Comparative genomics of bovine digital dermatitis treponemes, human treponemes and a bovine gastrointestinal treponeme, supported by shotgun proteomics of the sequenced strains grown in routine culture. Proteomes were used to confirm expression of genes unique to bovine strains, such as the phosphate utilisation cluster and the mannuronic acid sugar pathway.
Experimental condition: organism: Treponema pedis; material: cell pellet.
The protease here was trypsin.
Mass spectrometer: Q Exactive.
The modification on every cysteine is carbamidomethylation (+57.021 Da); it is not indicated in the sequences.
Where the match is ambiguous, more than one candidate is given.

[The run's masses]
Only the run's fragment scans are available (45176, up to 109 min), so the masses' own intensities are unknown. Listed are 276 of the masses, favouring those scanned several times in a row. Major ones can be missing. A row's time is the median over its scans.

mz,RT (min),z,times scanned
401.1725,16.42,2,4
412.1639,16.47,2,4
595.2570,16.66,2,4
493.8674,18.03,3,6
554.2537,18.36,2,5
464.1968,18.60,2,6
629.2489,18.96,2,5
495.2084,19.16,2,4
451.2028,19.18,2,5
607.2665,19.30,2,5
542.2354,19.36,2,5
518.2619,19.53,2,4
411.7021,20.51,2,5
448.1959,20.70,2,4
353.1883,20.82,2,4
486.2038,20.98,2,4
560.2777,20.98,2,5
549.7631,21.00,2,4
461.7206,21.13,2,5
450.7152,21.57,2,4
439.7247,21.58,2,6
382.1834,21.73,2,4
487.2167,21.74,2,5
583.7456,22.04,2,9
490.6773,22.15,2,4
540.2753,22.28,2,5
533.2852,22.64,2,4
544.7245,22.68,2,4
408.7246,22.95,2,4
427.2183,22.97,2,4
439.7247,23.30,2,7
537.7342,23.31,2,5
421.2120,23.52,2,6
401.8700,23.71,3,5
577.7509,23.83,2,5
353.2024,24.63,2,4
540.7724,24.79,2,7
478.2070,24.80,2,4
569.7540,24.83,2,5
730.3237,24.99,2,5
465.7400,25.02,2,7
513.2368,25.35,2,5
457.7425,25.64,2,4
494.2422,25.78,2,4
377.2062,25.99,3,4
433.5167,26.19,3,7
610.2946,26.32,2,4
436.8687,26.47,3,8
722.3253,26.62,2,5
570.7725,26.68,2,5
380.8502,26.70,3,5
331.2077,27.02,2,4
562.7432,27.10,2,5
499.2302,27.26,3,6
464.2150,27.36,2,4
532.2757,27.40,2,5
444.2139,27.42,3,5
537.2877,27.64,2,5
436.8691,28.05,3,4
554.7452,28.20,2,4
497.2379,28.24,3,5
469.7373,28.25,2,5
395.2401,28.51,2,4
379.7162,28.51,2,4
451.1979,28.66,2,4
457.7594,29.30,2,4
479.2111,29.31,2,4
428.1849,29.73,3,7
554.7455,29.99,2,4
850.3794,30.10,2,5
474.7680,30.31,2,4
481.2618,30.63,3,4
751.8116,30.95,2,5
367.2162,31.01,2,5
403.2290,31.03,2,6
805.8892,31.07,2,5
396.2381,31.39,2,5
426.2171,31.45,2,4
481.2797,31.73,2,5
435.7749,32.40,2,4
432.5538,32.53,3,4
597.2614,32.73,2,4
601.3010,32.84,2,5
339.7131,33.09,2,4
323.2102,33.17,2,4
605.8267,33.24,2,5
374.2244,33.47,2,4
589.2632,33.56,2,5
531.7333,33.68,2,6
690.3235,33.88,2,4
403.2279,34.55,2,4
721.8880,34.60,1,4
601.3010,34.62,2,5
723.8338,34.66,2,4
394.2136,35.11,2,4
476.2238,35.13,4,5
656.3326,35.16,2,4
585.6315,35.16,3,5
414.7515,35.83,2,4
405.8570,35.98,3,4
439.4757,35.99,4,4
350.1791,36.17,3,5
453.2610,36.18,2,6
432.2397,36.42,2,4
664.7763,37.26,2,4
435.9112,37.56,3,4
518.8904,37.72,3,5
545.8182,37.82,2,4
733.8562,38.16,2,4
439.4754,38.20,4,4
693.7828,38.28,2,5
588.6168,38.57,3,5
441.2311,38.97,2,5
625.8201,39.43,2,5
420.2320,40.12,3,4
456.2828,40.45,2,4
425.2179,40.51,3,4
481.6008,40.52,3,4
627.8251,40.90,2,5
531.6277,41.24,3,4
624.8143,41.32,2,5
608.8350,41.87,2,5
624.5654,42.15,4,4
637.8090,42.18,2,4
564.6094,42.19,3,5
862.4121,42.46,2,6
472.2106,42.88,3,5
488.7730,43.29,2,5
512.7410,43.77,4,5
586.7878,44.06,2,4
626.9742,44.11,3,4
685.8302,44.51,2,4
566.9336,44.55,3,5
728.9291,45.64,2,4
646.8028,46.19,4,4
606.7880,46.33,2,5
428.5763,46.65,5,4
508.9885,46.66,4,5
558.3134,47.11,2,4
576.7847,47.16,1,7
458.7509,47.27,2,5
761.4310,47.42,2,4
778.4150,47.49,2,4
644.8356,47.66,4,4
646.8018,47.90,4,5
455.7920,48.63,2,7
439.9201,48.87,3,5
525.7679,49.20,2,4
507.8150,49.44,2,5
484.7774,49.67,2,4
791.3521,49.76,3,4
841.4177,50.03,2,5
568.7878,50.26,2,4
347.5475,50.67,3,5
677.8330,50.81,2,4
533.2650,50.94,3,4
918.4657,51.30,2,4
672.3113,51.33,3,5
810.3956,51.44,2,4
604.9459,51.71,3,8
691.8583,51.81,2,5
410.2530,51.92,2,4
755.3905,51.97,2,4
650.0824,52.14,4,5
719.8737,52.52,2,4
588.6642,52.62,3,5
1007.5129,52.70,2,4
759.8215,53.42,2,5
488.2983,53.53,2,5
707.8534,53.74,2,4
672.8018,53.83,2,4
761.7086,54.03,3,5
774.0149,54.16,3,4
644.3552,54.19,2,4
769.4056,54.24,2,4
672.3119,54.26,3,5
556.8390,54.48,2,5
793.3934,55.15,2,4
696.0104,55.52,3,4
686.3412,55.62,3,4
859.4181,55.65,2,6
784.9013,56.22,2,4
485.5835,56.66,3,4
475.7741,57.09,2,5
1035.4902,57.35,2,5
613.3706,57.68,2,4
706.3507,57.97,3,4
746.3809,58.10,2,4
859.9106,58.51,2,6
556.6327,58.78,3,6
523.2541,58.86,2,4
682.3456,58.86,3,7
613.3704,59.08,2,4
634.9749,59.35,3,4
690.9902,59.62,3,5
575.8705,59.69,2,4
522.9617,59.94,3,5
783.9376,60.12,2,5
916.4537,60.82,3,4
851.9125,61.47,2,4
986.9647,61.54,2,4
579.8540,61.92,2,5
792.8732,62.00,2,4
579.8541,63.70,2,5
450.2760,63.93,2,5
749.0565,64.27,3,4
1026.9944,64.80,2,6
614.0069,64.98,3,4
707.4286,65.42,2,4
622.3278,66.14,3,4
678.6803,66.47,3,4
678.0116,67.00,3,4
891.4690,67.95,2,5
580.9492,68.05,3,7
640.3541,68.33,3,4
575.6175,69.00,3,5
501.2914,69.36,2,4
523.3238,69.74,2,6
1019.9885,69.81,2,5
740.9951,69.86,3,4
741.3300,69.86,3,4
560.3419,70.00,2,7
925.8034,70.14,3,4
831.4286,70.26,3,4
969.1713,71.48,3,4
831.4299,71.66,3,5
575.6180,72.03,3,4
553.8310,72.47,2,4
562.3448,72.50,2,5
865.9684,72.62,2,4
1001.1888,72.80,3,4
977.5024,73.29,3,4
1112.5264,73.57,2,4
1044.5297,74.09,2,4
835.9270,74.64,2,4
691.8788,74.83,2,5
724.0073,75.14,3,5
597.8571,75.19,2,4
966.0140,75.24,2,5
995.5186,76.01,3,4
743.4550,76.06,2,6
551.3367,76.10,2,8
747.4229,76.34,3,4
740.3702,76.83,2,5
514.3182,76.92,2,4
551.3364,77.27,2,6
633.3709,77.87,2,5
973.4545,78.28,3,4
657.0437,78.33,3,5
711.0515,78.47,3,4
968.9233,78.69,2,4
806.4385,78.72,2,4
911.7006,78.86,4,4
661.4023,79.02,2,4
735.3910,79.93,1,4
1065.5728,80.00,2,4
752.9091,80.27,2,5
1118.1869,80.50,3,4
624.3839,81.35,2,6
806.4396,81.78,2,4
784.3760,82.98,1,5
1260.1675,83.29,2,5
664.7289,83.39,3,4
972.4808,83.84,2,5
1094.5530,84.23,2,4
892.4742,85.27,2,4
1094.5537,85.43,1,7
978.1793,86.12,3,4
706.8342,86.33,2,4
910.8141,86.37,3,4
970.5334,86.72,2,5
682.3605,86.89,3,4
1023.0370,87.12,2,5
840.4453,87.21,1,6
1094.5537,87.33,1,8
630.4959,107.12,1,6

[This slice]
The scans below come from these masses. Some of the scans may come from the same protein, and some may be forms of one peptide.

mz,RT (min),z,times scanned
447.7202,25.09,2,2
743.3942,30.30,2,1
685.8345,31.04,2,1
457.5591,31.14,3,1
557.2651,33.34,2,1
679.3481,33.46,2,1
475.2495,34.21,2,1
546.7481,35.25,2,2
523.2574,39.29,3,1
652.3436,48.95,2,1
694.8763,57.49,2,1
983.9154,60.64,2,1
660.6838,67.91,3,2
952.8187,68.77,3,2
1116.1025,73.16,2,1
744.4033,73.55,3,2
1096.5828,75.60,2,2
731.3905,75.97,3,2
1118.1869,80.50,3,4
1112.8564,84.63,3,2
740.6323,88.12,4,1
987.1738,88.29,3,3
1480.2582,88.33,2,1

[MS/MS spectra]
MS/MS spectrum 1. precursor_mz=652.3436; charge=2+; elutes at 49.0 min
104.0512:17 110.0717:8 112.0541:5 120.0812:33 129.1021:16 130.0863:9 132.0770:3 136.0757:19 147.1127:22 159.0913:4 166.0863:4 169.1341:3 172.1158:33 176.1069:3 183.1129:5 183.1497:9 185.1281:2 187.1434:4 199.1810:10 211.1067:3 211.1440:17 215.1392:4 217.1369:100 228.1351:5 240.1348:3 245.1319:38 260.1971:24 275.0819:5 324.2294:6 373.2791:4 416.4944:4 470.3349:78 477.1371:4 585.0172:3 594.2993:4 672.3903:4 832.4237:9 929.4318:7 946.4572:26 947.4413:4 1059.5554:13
Best candidate: MLINCSDPLLK, 0.99
From: Oligopeptide ABC transporter substrate-bindingprotein (TPE_2092, S6A4N0, Treponema pedis)
Marked peaks: {"104.0512": "Imm-M", "129.1021": "y1-H2O", "130.0863": "y1-NH3", "147.1127": "y1", "183.1497": "int. PL-CO", "211.1440": "int. PL", "217.1369": "a2", "228.1351": "int. IN", "245.1319": "b2", "260.1971": "y2", "275.0819": "int. NC", "324.2294": "int. PLL", "373.2791": "y3", "470.3349": "y4", "477.1371": "int. NCSD", "672.3903": "y6", "832.4237": "y7", "929.4318": "y8-NH3", "946.4572": "y8", "1059.5554": "y9"}

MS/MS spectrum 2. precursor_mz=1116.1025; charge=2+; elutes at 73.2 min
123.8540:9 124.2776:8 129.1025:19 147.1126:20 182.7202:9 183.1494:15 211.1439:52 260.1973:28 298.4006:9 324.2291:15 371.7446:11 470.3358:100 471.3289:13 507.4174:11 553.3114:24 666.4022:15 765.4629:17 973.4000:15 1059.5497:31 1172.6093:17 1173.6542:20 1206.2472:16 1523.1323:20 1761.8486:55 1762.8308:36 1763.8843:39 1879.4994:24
Relative to scan 1, the neutral mass is about 927.52 Da heavier. The peaks in common include scan 1's y1, y2 and y4.
Best candidate: AIRPDIVYMLINCSDPLLK, 0.90
From: Oligopeptide ABC transporter substrate-bindingprotein (TPE_2092, S6A4N0, Treponema pedis)
Marked peaks: {"129.1025": "y1-H2O", "147.1126": "y1", "183.1494": "int. PL-CO", "211.1439": "int. PL", "260.1973": "y2", "324.2291": "int. PLL", "470.3358": "y4", "553.3114": "b5", "666.4022": "b6", "765.4629": "b7", "1059.5497": "b9", "1761.8486": "b15"}

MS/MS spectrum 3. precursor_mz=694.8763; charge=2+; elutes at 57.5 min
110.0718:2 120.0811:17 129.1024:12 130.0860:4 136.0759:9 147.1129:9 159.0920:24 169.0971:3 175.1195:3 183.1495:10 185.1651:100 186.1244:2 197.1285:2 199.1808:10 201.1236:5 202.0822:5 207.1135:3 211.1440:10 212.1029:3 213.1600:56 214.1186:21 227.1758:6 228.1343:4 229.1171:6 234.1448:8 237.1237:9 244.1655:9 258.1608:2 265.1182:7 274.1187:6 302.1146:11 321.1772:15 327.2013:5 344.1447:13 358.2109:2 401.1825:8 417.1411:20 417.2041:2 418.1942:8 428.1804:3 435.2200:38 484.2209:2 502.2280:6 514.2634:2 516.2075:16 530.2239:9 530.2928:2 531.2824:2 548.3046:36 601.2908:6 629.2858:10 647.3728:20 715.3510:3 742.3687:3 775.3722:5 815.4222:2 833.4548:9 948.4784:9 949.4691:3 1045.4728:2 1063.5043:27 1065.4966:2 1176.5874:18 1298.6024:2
Best candidate: VLLDDWVINSSK, 0.99
From: Oligopeptide ABC transporter substrate-bindingprotein (TPE_2092, S6A4N0, Treponema pedis)
Marked peaks: {"129.1024": "y1-H2O", "130.0860": "y1-NH3", "147.1129": "y1", "159.0920": "Imm-W", "185.1651": "a2", "199.1808": "int. LL-CO", "201.1236": "int. LD-CO", "202.0822": "int. NS", "213.1600": "b2", "227.1758": "int. LL", "228.1343": "int. IN", "229.1171": "int. LD", "234.1448": "y2", "274.1187": "int. DW-CO", "302.1146": "int. DW", "321.1772": "y3", "327.2013": "int. VIN", "344.1447": "int. LDD", "401.1825": "int. DWV", "417.1411": "int. DDW", "418.1942": "y4-NH3", "435.2200": "y4", "514.2634": "int. DWVI", "516.2075": "int. DDWV", "530.2239": "int. LDDW", "530.2928": "y5-H2O", "531.2824": "y5-NH3", "548.3046": "y5", "647.3728": "y6", "833.4548": "y7", "948.4784": "y8", "1063.5043": "y9", "1176.5874": "y10"}

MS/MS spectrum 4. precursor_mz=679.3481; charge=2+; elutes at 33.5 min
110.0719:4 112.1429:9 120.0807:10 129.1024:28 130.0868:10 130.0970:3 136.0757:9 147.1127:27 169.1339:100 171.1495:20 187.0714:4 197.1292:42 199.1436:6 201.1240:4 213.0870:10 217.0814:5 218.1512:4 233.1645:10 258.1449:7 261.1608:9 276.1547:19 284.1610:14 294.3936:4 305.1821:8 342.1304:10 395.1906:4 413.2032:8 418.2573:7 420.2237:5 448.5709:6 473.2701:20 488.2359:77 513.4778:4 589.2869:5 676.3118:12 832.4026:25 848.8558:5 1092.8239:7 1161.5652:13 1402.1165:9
Best candidate: PVSELGVSTPDEK, 0.99
From: Oligopeptide ABC transporter substrate-bindingprotein (TPE_2092, S6A4N0, Treponema pedis)
Marked peaks: {"129.1024": "y1-H2O", "130.0868": "y1-NH3", "147.1127": "y1", "169.1339": "a2", "197.1292": "b2", "213.0870": "int. PD", "217.0814": "int. SE", "258.1449": "y2-H2O", "276.1547": "y2", "284.1610": "b3", "342.1304": "int. PDE", "395.1906": "b4-H2O", "413.2032": "b4", "488.2359": "y4", "589.2869": "y5", "676.3118": "y6", "832.4026": "y8", "1161.5652": "y11"}

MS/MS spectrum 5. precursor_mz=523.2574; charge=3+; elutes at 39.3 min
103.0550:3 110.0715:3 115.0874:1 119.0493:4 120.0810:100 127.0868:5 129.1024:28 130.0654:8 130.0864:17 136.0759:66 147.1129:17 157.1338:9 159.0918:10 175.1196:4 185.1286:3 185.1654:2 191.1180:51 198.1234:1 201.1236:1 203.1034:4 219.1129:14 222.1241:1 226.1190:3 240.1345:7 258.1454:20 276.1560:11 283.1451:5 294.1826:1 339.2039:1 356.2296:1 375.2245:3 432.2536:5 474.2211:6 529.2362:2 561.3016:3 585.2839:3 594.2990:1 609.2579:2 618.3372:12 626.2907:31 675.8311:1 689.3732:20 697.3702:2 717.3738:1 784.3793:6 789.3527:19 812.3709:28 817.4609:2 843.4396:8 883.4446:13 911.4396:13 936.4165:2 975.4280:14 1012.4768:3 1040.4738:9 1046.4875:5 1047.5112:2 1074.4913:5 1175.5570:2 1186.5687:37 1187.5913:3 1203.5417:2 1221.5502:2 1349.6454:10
Best candidate: AFYPQREDWVEK, 0.99
From: Oligopeptide ABC transporter substrate-bindingprotein (TPE_2092, S6A4N0, Treponema pedis)
Marked peaks: {"120.0810": "Imm-F", "129.1024": "y1-H2O", "130.0864": "y1-NH3", "136.0759": "Imm-Y", "147.1129": "y1", "159.0918": "Imm-W", "191.1180": "a2", "198.1234": "int. PQ-CO", "219.1129": "b2", "226.1190": "int. PQ", "258.1454": "y2-H2O", "276.1560": "y2", "375.2245": "y3", "529.2362": "int. QRED", "561.3016": "y4", "585.2839": "y9-NH3++", "626.2907": "int. PQRED", "784.3793": "parent++", "812.3709": "int. PQREDW", "1349.6454": "y10"}

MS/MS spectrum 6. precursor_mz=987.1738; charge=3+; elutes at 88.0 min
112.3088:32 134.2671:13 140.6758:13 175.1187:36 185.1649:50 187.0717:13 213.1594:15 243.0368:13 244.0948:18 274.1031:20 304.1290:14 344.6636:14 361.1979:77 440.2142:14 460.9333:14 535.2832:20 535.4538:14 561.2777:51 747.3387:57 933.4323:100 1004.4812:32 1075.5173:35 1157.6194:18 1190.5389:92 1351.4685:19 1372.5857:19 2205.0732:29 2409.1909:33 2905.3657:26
Best candidate: VIQDPVAIYSALLSGEIDAASVADAEWR, 0.90
From: Oligopeptide ABC transporter substrate-bindingprotein (TPE_2092, S6A4N0, Treponema pedis)
Marked peaks: {"175.1187": "y1", "185.1649": "a2", "187.0717": "int. GE", "213.1594": "b2", "244.0948": "int. QD", "274.1031": "int. SGE", "361.1979": "y2", "440.2142": "int. QDPV", "535.2832": "b5-H2O", "561.2777": "y4", "747.3387": "y6", "1004.4812": "y9", "1075.5173": "y10", "1157.6194": "b11", "1190.5389": "y11"}

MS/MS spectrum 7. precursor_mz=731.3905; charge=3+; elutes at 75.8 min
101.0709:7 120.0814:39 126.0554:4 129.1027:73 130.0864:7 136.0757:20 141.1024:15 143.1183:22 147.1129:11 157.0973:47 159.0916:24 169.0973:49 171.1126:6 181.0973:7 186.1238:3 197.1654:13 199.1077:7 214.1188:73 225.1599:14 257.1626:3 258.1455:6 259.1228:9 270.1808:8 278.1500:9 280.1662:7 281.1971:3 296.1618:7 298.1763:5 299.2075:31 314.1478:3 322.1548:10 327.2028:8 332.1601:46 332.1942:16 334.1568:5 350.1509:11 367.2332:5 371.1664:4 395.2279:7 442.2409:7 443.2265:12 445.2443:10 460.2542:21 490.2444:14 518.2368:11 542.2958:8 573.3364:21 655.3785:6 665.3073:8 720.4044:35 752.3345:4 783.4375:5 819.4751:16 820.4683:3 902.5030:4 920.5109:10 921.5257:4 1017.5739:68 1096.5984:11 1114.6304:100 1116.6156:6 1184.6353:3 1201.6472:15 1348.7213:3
Best candidate: GVGLPAYWFSPPTVFLQGQK, 0.99
From: Oligopeptide ABC transporter substrate-bindingprotein (TPE_2092, S6A4N0, Treponema pedis)
Marked peaks: {"101.0709": "Imm-Q", "120.0814": "Imm-F", "129.1027": "a2", "130.0864": "y1-NH3", "136.0757": "Imm-Y", "141.1024": "int. PA-CO", "143.1183": "int. GL-CO", "147.1129": "y1", "157.0973": "b2", "159.0916": "Imm-W", "169.0973": "int. PA", "171.1126": "int. GL", "181.0973": "int. PT-H2O", "186.1238": "a3", "199.1077": "int. PT", "214.1188": "b3", "257.1626": "y2-H2O", "258.1455": "y2-NH3", "270.1808": "int. VGL", "278.1500": "int. PPT-H2O", "280.1662": "int. PTV-H2O", "296.1618": "int. PPT", "298.1763": "int. PTV", "299.2075": "a4", "314.1478": "int. QGQ", "322.1548": "int. YW-CO", "327.2028": "b4", "332.1601": "int. PAY", "332.1942": "y3", "334.1568": "int. WF", "350.1509": "int. YW", "367.2332": "int. VGLP", "395.2279": "int. PPTV", "442.2409": "y4-H2O", "443.2265": "y4-NH3", "445.2443": "int. LPAY", "460.2542": "y4", "518.2368": "int. PAYW", "542.2958": "int. PPTVF", "573.3364": "y5", "655.3785": "int. PPTVFL", "665.3073": "int. PAYWF", "720.4044": "y6", "819.4751": "y7", "902.5030": "y8-H2O", "920.5109": "y8", "1017.5739": "y9", "1114.6304": "y10", "1184.6353": "y11-NH3", "1201.6472": "y11", "1348.7213": "y12"}

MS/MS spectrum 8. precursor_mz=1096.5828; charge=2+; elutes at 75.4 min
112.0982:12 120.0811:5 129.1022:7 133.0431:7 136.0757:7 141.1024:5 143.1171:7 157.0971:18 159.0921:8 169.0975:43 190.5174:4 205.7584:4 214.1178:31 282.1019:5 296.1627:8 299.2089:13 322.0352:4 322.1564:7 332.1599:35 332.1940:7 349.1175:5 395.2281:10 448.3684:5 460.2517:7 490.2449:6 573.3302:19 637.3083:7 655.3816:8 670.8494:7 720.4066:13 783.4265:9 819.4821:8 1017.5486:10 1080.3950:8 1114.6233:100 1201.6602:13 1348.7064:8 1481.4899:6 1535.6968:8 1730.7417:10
Same neutral mass as scan 7, at another charge and at about the same time. Shared peaks include scan 7's y3, y4, y5, y6, y7, y10, y11 and y12.
Best candidate: GVGLPAYWFSPPTVFLQGQK, 0.99
From: Oligopeptide ABC transporter substrate-bindingprotein (TPE_2092, S6A4N0, Treponema pedis)
Marked peaks: {"120.0811": "Imm-F", "129.1022": "a2", "136.0757": "Imm-Y", "141.1024": "int. PA-CO", "157.0971": "b2", "159.0921": "Imm-W", "169.0975": "int. PA", "214.1178": "b3", "296.1627": "int. PPT", "332.1599": "int. PAY", "332.1940": "y3", "395.2281": "int. PPTV", "460.2517": "y4", "573.3302": "y5", "655.3816": "int. PPTVFL", "720.4066": "y6", "819.4821": "y7", "1114.6233": "y10", "1201.6602": "y11", "1348.7064": "y12"}

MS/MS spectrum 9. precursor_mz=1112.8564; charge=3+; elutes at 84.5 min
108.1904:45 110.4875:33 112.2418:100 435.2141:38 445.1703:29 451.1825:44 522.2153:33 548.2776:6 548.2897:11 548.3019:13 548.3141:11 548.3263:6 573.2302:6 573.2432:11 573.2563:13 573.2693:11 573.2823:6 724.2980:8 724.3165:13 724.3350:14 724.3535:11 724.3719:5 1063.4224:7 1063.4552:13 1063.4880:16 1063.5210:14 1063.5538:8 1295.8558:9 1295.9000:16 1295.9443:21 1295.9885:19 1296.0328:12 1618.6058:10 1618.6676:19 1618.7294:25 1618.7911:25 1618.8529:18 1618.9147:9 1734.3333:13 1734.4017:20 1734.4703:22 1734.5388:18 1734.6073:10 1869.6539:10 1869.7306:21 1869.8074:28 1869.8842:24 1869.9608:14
Relative to scan 3, this peptide measures about 1947.81 Da heavier. Shared peaks include that scan's y4, y5 and y9.
Best candidate: YADTYATTPSTSPMCGPFVLLDDWVINSSK, 0.60
From: Oligopeptide ABC transporter substrate-bindingprotein (TPE_2092, S6A4N0, Treponema pedis), if the peptide is right
Marked peaks: {"435.2141": "y4", "451.1825": "b4", "548.3019": "y5", "1063.5210": "y9"}

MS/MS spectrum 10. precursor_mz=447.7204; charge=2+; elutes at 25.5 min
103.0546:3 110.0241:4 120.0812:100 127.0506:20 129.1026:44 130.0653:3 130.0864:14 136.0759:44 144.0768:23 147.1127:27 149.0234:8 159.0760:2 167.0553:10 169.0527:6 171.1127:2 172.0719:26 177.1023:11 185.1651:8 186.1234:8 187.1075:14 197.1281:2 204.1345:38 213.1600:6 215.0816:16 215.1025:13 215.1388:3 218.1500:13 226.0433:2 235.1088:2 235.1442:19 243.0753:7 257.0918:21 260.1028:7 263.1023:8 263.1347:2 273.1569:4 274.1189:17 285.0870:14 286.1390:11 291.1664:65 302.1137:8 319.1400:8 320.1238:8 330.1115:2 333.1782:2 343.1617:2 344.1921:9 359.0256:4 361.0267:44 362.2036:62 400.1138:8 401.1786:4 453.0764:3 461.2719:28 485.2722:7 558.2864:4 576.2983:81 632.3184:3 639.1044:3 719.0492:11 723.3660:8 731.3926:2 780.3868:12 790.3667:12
Best candidate: NGFDVASGK, 0.99
From: Oligopeptide ABC transporter substrate-bindingprotein (TPE_2092, S6A4N0, Treponema pedis)
Marked peaks: {"120.0812": "Imm-F", "129.1026": "y1-H2O", "130.0864": "y1-NH3", "144.0768": "a2", "147.1127": "y1", "159.0760": "int. AS", "171.1127": "int. VA", "172.0719": "b2", "186.1234": "y2-H2O", "187.1075": "y2-NH3", "204.1345": "y2", "215.1025": "int. DV", "235.1088": "int. FD-CO", "263.1023": "int. FD", "273.1569": "y3-H2O", "286.1390": "int. DVA", "291.1664": "y3", "302.1137": "b3-NH3", "319.1400": "b3", "320.1238": "int. GFD", "344.1921": "y4-H2O", "362.2036": "y4", "461.2719": "y5", "558.2864": "y6-H2O", "576.2983": "y6", "723.3660": "y7", "780.3868": "y8"}

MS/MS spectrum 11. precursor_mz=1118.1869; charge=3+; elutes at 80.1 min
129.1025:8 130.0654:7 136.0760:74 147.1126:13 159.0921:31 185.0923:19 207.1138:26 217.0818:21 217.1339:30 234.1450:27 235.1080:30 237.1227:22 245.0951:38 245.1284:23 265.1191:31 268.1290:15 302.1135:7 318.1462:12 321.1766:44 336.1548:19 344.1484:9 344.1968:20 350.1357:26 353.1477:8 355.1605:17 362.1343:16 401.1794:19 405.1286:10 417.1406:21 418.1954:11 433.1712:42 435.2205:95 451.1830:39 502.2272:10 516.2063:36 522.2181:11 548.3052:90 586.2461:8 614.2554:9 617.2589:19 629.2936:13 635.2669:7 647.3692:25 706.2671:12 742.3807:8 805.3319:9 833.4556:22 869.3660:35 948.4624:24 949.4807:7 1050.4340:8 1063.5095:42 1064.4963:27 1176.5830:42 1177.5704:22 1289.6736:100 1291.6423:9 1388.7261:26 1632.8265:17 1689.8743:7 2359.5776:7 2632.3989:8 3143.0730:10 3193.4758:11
Compared with scan 3, the neutral mass is about 1963.80 Da heavier. Recurring here: scan 3's y2, y3, y4, y5, y6, y7, y9 and y10.
Best candidate: YADTYATTPSTSPM(ox)CGPFVLLDDWVINSSK, 0.99
From: Oligopeptide ABC transporter substrate-bindingprotein (TPE_2092, S6A4N0, Treponema pedis)
Marked peaks: {"129.1025": "y1-H2O", "136.0760": "Imm-Y", "147.1126": "y1", "159.0921": "Imm-W", "185.0923": "int. PS", "207.1138": "a2", "217.0818": "int. DT", "217.1339": "int. PF-CO", "234.1450": "y2", "235.1080": "b2", "237.1227": "int. TY-CO", "245.0951": "int. PM(ox)", "245.1284": "int. PF", "265.1191": "int. TY", "302.1135": "int. DW", "318.1462": "int. TYA-H2O", "321.1766": "y3", "336.1548": "int. TYA", "344.1484": "int. LDD", "344.1968": "int. PFV", "350.1357": "b3", "401.1794": "int. DWV", "405.1286": "int. PM(ox)C", "417.1406": "int. DDW", "418.1954": "y4-NH3", "433.1712": "b4-H2O", "435.2205": "y4", "451.1830": "b4", "516.2063": "int. DDWV", "548.3052": "y5", "614.2554": "b5", "617.2589": "int. PSTSPM(ox)", "647.3692": "y6", "706.2671": "int. PM(ox)CGPF", "833.4556": "y7", "869.3660": "b8-H2O", "1063.5095": "y9", "1176.5830": "y10", "1289.6736": "y11", "1388.7261": "y12", "1689.8743": "y15"}

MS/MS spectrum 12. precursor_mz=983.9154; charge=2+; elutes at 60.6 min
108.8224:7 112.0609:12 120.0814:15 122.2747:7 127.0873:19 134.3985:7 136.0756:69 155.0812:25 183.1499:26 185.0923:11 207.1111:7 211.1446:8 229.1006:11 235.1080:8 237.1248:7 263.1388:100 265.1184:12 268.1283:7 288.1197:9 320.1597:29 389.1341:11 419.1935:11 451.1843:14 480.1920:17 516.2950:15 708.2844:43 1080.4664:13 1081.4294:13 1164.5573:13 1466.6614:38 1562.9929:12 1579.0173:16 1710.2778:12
Best candidate: YADTYATTPSTSPMCGPF, 0.90
From: Oligopeptide ABC transporter substrate-bindingprotein (TPE_2092, S6A4N0, Treponema pedis)
Marked peaks: {"120.0814": "Imm-F", "127.0873": "int. GP-CO", "136.0756": "Imm-Y", "155.0812": "int. GP", "185.0923": "int. PS", "207.1111": "a2", "229.1006": "int. PM", "235.1080": "b2", "237.1248": "int. TY-CO", "263.1388": "y2", "265.1184": "int. TY", "288.1197": "int. ADT", "320.1597": "y3", "389.1341": "int. PMC", "451.1843": "b4", "480.1920": "y4", "708.2844": "y6"}

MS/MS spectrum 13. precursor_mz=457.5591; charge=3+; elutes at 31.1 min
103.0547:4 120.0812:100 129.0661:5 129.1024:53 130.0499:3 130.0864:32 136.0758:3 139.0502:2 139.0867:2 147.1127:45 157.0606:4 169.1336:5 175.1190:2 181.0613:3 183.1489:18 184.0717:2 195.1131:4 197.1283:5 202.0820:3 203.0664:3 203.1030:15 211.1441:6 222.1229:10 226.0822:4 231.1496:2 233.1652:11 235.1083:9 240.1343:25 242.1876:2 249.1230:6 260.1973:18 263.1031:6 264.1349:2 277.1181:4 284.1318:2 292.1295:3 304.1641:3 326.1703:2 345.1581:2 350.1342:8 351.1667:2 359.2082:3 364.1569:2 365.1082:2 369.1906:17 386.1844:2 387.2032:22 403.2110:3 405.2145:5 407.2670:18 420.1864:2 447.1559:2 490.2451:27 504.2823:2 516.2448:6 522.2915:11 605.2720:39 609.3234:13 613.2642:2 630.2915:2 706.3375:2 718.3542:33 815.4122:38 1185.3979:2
Best candidate: EKFENNSDFIK, 0.99
From: Oligopeptide ABC transporter substrate-bindingprotein (TPE_2092, S6A4N0, Treponema pedis)
Marked peaks: {"120.0812": "Imm-F", "129.1024": "y1-H2O", "130.0864": "y1-NH3", "147.1127": "y1", "184.0717": "int. NS-H2O", "202.0820": "int. NS", "203.0664": "int. SD", "235.1083": "int. DF-CO", "240.1343": "b2-H2O", "242.1876": "y2-H2O", "249.1230": "int. FE-CO", "260.1973": "y2", "263.1031": "int. DF", "277.1181": "int. FE", "350.1342": "int. SDF", "387.2032": "b3-H2O", "405.2145": "b3", "407.2670": "y3", "504.2823": "y4-H2O", "516.2448": "b4-H2O", "522.2915": "y4", "609.3234": "y5", "630.2915": "b5-H2O", "706.3375": "y6-NH3"}
Likely co-fragmented peptide: VPLDSPMR (2+, m/z 457.74): y1 175.1190, b2 197.1283, y3 403.2110, y4 490.2451, y5 605.2720, y6 718.3542, y7 815.4122

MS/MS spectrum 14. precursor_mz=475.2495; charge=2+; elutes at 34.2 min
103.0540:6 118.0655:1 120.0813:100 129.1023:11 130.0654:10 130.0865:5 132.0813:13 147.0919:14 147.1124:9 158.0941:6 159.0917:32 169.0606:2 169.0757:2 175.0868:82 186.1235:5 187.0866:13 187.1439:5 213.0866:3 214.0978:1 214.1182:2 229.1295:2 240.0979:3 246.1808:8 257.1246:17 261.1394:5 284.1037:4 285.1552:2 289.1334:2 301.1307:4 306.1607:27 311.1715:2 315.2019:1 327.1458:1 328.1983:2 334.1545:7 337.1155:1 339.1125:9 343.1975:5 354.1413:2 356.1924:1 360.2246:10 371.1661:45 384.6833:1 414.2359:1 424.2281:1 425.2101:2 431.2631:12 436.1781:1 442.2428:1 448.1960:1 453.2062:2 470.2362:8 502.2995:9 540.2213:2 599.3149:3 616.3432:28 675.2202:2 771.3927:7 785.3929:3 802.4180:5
Best candidate: FWNAANVK, 0.99
From: Oligopeptide ABC transporter substrate-bindingprotein (TPE_2092, S6A4N0, Treponema pedis)
Marked peaks: {"120.0813": "Imm-F", "129.1023": "y1-H2O", "130.0865": "y1-NH3", "147.1124": "y1", "159.0917": "Imm-W", "186.1235": "int. NV-CO", "214.1182": "int. NV", "246.1808": "y2", "257.1246": "int. NAA", "285.1552": "int. ANV", "301.1307": "int. WN", "306.1607": "a2", "334.1545": "b2", "343.1975": "y3-NH3", "356.1924": "int. AANV", "360.2246": "y3", "371.1661": "int. NAAN", "414.2359": "y4-NH3", "431.2631": "y4", "448.1960": "b3", "502.2995": "y5", "599.3149": "y6-NH3", "616.3432": "y6", "785.3929": "y7-NH3", "802.4180": "y7"}

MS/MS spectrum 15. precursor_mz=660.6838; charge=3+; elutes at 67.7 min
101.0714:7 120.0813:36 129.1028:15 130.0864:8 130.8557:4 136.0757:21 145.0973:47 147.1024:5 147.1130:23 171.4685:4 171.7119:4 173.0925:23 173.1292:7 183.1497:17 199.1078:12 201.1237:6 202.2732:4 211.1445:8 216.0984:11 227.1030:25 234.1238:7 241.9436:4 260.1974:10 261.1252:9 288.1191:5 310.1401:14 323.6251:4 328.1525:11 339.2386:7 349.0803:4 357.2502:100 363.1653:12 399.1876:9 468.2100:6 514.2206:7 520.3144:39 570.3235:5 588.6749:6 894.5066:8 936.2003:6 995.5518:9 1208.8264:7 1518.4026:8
Best candidate: TADPETASLVTNFIYPLK, 0.99
From: Oligopeptide ABC transporter substrate-bindingprotein (TPE_2092, S6A4N0, Treponema pedis)
Marked peaks: {"120.0813": "Imm-F", "129.1028": "y1-H2O", "130.0864": "y1-NH3", "136.0757": "Imm-Y", "145.0973": "a2", "147.1130": "y1", "173.0925": "b2", "173.1292": "int. SL-CO", "183.1497": "int. PL-CO", "199.1078": "int. PE-CO", "201.1237": "int. SL", "211.1445": "int. PL", "216.0984": "int. TN", "227.1030": "int. PE", "260.1974": "y2", "261.1252": "int. YP", "288.1191": "b3", "310.1401": "int. PET-H2O", "328.1525": "int. PET", "339.2386": "y3-H2O", "357.2502": "y3", "363.1653": "int. TNF", "399.1876": "int. PETA", "514.2206": "b5", "520.3144": "y4", "894.5066": "y7", "995.5518": "y8"}

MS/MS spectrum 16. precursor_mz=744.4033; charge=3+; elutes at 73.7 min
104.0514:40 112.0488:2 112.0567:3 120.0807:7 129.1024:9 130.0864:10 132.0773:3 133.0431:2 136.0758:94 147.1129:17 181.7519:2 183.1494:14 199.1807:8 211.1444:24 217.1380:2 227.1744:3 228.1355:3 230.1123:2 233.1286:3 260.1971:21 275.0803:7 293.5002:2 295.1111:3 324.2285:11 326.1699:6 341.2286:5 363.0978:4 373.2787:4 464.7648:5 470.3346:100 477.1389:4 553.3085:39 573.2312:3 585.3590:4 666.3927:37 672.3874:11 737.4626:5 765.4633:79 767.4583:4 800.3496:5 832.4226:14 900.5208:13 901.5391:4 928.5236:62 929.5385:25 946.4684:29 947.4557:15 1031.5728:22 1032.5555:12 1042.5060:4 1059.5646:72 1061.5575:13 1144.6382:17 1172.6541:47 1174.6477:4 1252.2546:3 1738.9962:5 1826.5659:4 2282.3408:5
Same neutral mass as scan 2, at another charge. Shared peaks include that scan's b5, b6, b7, b9, y1, y2 and y4.
Best candidate: AIRPDIVYMLINCSDPLLK, 0.99
From: Oligopeptide ABC transporter substrate-bindingprotein (TPE_2092, S6A4N0, Treponema pedis)
Marked peaks: {"104.0514": "Imm-M", "129.1024": "y1-H2O", "130.0864": "y1-NH3", "133.0431": "Imm-C(cam)", "136.0758": "Imm-Y", "147.1129": "y1", "183.1494": "int. PL-CO", "199.1807": "int. LI-CO", "211.1444": "int. PL", "227.1744": "int. LI", "228.1355": "int. IN", "260.1971": "y2", "275.0803": "int. NC", "295.1111": "int. YM", "324.2285": "int. PLL", "326.1699": "int. PDI", "341.2286": "b3", "363.0978": "int. CSD", "373.2787": "y3", "464.7648": "b8++", "470.3346": "y4", "477.1389": "int. NCSD", "553.3085": "b5", "585.3590": "y5", "666.3927": "b6", "672.3874": "y6", "737.4626": "a7", "765.4633": "b7", "832.4226": "y7", "928.5236": "b8", "946.4684": "y8", "1031.5728": "a9", "1059.5646": "b9", "1172.6541": "b10"}

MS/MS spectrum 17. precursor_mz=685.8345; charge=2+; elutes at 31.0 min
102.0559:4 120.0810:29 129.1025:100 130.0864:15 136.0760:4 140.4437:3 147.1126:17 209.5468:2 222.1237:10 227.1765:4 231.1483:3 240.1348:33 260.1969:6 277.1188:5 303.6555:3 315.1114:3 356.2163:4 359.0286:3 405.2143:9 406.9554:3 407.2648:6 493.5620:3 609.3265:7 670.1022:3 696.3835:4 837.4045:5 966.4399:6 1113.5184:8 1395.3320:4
Same neutral mass as scan 13, at another charge and at about the same time. The peaks in common include that scan's b3, y1, y2, y3 and y5.
Best candidate: EKFENNSDFIK, 0.99
From: Oligopeptide ABC transporter substrate-bindingprotein (TPE_2092, S6A4N0, Treponema pedis)
Marked peaks: {"102.0559": "a1", "120.0810": "Imm-F", "129.1025": "y1-H2O", "130.0864": "y1-NH3", "147.1126": "y1", "240.1348": "b2-H2O", "260.1969": "y2", "277.1188": "int. FE", "405.2143": "b3", "407.2648": "y3", "609.3265": "y5", "837.4045": "y7", "966.4399": "y8", "1113.5184": "y9"}

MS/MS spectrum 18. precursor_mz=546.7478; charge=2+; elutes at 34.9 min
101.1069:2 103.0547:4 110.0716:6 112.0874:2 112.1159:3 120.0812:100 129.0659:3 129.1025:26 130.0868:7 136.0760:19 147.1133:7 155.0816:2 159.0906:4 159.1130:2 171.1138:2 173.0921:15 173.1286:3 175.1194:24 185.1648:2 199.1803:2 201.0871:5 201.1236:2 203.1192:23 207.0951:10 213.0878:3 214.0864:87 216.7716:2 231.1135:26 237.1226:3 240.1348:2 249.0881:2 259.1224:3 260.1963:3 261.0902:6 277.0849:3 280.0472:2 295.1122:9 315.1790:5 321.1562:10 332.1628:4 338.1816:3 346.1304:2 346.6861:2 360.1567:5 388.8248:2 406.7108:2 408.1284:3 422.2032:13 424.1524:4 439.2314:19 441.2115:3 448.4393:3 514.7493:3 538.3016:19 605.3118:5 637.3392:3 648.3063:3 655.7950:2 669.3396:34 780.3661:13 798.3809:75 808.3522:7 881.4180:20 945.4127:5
Best candidate: FM(ox)EMVTYR, 0.99
From: Oligopeptide ABC transporter substrate-bindingprotein (TPE_2092, S6A4N0, Treponema pedis)
Marked peaks: {"112.0874": "Imm-R-NH3", "120.0812": "Imm-F", "136.0760": "Imm-Y", "173.1286": "int. VT-CO", "175.1194": "y1", "201.1236": "int. VT", "231.1135": "b2-CH4SO", "261.0902": "int. EM", "277.0849": "int. M(ox)E", "295.1122": "b2", "321.1562": "y2-NH3", "332.1628": "int. MVT", "338.1816": "y2", "360.1567": "b3-CH4SO", "408.1284": "int. M(ox)EM", "422.2032": "y3-NH3", "424.1524": "b3", "439.2314": "y3", "514.7493": "parent-CH4SO++", "538.3016": "y4", "669.3396": "y5", "780.3661": "y6-H2O", "798.3809": "y6", "881.4180": "y7-CH4SO", "945.4127": "y7"}

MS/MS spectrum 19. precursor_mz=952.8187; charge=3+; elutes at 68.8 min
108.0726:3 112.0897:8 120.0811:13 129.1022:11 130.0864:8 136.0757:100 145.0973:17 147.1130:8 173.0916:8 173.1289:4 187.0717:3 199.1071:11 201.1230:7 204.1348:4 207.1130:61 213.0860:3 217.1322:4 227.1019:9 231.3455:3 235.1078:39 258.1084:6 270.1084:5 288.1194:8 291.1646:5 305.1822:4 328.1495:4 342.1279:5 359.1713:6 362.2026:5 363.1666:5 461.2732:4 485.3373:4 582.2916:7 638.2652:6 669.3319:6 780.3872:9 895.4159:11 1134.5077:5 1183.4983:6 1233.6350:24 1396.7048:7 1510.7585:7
Against scan 15, this peptide measures about 876.40 Da heavier. Shared peaks include scan 15's b2, b3 and y1. Shifted by that mass: scan 15's y3 to 1233.6350 (y12 here), y4 to 1396.7048 (y13 here).
Best candidate: TADPETASLVTNFIYPLKN(deam)GFDVASGK, 0.90
From: Oligopeptide ABC transporter substrate-bindingprotein (TPE_2092, S6A4N0, Treponema pedis)
Marked peaks: {"120.0811": "Imm-F", "129.1022": "y1-H2O", "130.0864": "y1-NH3", "136.0757": "Imm-Y", "145.0973": "a2", "147.1130": "y1", "173.0916": "b2", "173.1289": "int. SL-CO", "187.0717": "int. AD", "199.1071": "int. PE-CO", "201.1230": "int. SL", "204.1348": "y2", "213.0860": "int. DP", "227.1019": "int. PE", "270.1084": "b3-H2O", "288.1194": "b3", "291.1646": "y3", "328.1495": "int. PET", "342.1279": "int. DPE", "362.2026": "y4", "363.1666": "int. TNF", "461.2732": "y5", "780.3872": "y8", "895.4159": "y9", "1233.6350": "y12", "1396.7048": "y13"}

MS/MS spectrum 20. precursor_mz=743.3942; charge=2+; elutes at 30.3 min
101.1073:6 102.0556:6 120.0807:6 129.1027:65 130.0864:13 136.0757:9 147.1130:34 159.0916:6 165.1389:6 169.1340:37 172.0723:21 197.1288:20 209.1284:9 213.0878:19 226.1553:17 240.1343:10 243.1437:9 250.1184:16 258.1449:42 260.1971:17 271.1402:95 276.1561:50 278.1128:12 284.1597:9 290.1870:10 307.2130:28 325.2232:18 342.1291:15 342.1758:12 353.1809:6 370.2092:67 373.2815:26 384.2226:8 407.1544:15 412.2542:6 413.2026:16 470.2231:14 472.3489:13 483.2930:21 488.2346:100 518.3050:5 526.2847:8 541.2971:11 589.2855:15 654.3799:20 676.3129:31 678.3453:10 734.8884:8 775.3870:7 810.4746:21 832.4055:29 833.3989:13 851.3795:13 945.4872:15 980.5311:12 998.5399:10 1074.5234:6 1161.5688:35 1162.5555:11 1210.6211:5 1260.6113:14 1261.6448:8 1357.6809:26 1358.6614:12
Relative to scan 4, this peptide measures about 128.09 Da heavier. Recurring here: scan 4's y1, y2, y4, y5, y6, y8 and y11. Moved by the same mass: that scan's b2 to 325.2232 (b3 here), b3 to 412.2542 (b4 here), b4 to 541.2971 (b5 here).
Best candidate: KPVSELGVSTPDEK, 0.99
From: Oligopeptide ABC transporter substrate-bindingprotein (TPE_2092, S6A4N0, Treponema pedis)
Marked peaks: {"101.1073": "a1", "102.0556": "Imm-E", "129.1027": "y1-H2O", "130.0864": "y1-NH3", "147.1130": "y1", "169.1340": "int. PV-CO", "197.1288": "int. PV", "209.1284": "b2-NH3", "213.0878": "int. PD", "226.1553": "b2", "258.1449": "y2-H2O", "276.1561": "y2", "284.1597": "int. PVS", "307.2130": "b3-H2O", "325.2232": "b3", "342.1291": "int. PDE", "412.2542": "b4", "413.2026": "int. PVSE", "470.2231": "y4-H2O", "488.2346": "y4", "526.2847": "int. PVSEL", "541.2971": "b5", "589.2855": "y5", "654.3799": "b6", "676.3129": "y6", "734.8884": "parent-NH3++", "775.3870": "y7", "810.4746": "b8", "832.4055": "y8", "945.4872": "y9", "980.5311": "b10-H2O", "998.5399": "b10", "1074.5234": "y10", "1161.5688": "y11", "1210.6211": "b12", "1260.6113": "y12", "1357.6809": "y13"}

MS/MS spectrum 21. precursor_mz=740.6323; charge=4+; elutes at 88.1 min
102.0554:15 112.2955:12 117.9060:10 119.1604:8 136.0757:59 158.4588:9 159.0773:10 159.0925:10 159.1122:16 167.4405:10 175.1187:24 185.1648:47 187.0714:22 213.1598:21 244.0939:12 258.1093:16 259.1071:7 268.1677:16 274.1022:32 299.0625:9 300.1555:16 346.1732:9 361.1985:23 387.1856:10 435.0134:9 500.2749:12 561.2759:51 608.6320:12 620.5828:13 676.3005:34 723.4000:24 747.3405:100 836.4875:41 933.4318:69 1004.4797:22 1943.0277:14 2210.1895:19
The same neutral mass as scan 6, at another charge and at about the same time. Shared peaks include scan 6's b2, y1, y2, y4, y6 and y9.
Best candidate: VIQDPVAIYSALLSGEIDAASVADAEWR, 0.90
From: Oligopeptide ABC transporter substrate-bindingprotein (TPE_2092, S6A4N0, Treponema pedis)
Marked peaks: {"102.0554": "Imm-E", "136.0757": "Imm-Y", "159.0773": "int. SA", "159.0925": "Imm-W", "175.1187": "y1", "185.1648": "a2", "187.0714": "int. GE", "213.1598": "b2", "244.0939": "int. QD", "258.1093": "int. DAA", "274.1022": "int. SGE", "300.1555": "int. GEI", "361.1985": "y2", "387.1856": "int. LSGE", "561.2759": "y4", "676.3005": "y5", "723.4000": "b7", "747.3405": "y6", "836.4875": "b8", "933.4318": "y8", "1004.4797": "y9"}

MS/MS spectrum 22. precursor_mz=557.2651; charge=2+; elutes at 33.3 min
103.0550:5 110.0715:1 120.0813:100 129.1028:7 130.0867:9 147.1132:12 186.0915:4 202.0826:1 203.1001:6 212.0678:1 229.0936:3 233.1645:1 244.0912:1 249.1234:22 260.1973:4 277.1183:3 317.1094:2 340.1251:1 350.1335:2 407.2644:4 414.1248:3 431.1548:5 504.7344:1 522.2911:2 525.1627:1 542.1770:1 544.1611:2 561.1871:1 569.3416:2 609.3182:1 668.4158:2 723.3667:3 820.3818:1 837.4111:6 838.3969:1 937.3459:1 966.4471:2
Compared with scan 17, the neutral mass is about 257.14 Da lighter. The peaks in common include scan 17's y1, y2, y3, y5, y7 and y8.
Best candidate: FENNSDFIK, 0.99
From: Oligopeptide ABC transporter substrate-bindingprotein (TPE_2092, S6A4N0, Treponema pedis)
Marked peaks: {"120.0813": "Imm-F", "129.1028": "y1-H2O", "130.0867": "y1-NH3", "147.1132": "y1", "202.0826": "int. NS", "229.0936": "int. NN", "244.0912": "int. EN", "249.1234": "a2", "260.1973": "y2", "277.1183": "b2", "317.1094": "int. NSD", "350.1335": "int. SDF", "407.2644": "y3", "431.1548": "int. NNSD", "522.2911": "y4", "609.3182": "y5", "723.3667": "y6", "820.3818": "y7-NH3", "837.4111": "y7", "966.4471": "y8"}

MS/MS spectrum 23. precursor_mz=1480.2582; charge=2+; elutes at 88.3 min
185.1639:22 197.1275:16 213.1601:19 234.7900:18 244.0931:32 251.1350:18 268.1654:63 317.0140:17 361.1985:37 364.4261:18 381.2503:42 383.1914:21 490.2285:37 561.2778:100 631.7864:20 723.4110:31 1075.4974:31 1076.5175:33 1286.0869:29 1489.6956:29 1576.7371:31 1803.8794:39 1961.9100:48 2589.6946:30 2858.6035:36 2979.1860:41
The same neutral mass as scan 21, in a different charge state and at about the same time. Recurring here: scan 21's b2, b7, y2 and y4.
Best candidate: VIQDPVAIYSALLSGEIDAASVADAEWR, 0.90
From: Oligopeptide ABC transporter substrate-bindingprotein (TPE_2092, S6A4N0, Treponema pedis)
Marked peaks: {"185.1639": "a2", "213.1601": "b2", "268.1654": "int. PVA", "361.1985": "y2", "381.2503": "int. PVAI", "383.1914": "int. DPVA", "561.2778": "y4", "723.4110": "b7", "1489.6956": "y14", "1576.7371": "y15"}

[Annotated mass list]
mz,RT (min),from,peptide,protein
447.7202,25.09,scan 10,NGFDVASGK,Oligopeptide ABC transporter substrate-bindingprotein (S6A4N0)
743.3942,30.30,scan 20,KPVSELGVSTPDEK,Oligopeptide ABC transporter substrate-bindingprotein (S6A4N0)
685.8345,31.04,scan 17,EKFENNSDFIK,Oligopeptide ABC transporter substrate-bindingprotein (S6A4N0)
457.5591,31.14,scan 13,EKFENNSDFIK,Oligopeptide ABC transporter substrate-bindingprotein (S6A4N0)
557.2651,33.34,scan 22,FENNSDFIK,Oligopeptide ABC transporter substrate-bindingprotein (S6A4N0)
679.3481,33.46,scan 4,PVSELGVSTPDEK,Oligopeptide ABC transporter substrate-bindingprotein (S6A4N0)
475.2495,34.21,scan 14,FWNAANVK,Oligopeptide ABC transporter substrate-bindingprotein (S6A4N0)
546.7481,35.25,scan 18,FM(ox)EMVTYR,Oligopeptide ABC transporter substrate-bindingprotein (S6A4N0)
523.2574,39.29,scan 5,AFYPQREDWVEK,Oligopeptide ABC transporter substrate-bindingprotein (S6A4N0)
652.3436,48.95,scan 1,MLINCSDPLLK,Oligopeptide ABC transporter substrate-bindingprotein (S6A4N0)
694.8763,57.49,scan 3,VLLDDWVINSSK,Oligopeptide ABC transporter substrate-bindingprotein (S6A4N0)
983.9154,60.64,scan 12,YADTYATTPSTSPMCGPF,Oligopeptide ABC transporter substrate-bindingprotein (S6A4N0)
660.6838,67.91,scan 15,TADPETASLVTNFIYPLK,Oligopeptide ABC transporter substrate-bindingprotein (S6A4N0)
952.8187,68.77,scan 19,TADPETASLVTNFIYPLKN(deam)GFDVASGK,Oligopeptide ABC transporter substrate-bindingprotein (S6A4N0)
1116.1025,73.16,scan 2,AIRPDIVYMLINCSDPLLK,Oligopeptide ABC transporter substrate-bindingprotein (S6A4N0)
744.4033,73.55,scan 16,AIRPDIVYMLINCSDPLLK,Oligopeptide ABC transporter substrate-bindingprotein (S6A4N0)
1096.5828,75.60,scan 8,GVGLPAYWFSPPTVFLQGQK,Oligopeptide ABC transporter substrate-bindingprotein (S6A4N0)
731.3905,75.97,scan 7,GVGLPAYWFSPPTVFLQGQK,Oligopeptide ABC transporter substrate-bindingprotein (S6A4N0)
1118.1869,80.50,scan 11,YADTYATTPSTSPM(ox)CGPFVLLDDWVINSSK,Oligopeptide ABC transporter substrate-bindingprotein (S6A4N0)
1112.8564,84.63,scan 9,YADTYATTPSTSPMCGPFVLLDDWVINSSK (uncertain),"Oligopeptide ABC transporter substrate-bindingprotein (S6A4N0), if the peptide is right"
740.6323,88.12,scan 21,VIQDPVAIYSALLSGEIDAASVADAEWR,Oligopeptide ABC transporter substrate-bindingprotein (S6A4N0)
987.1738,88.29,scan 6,VIQDPVAIYSALLSGEIDAASVADAEWR,Oligopeptide ABC transporter substrate-bindingprotein (S6A4N0)
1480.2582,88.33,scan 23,VIQDPVAIYSALLSGEIDAASVADAEWR,Oligopeptide ABC transporter substrate-bindingprotein (S6A4N0)

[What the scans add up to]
- Scans 1, 2, 3, 4, 5, 6, 7, 8, 10, 11, 12, 13, 14, 15, 16, 17, 18, 19, 20, 21, 22 and 23: 17 peptides of Oligopeptide ABC transporter substrate-bindingprotein (TPE_2092, S6A4N0, Treponema pedis). These scans cover residues 120-160, 173-222, 230-237, 245-283, 286-304 and 328-347 of its 546 residues. Scan 9 may belong here too.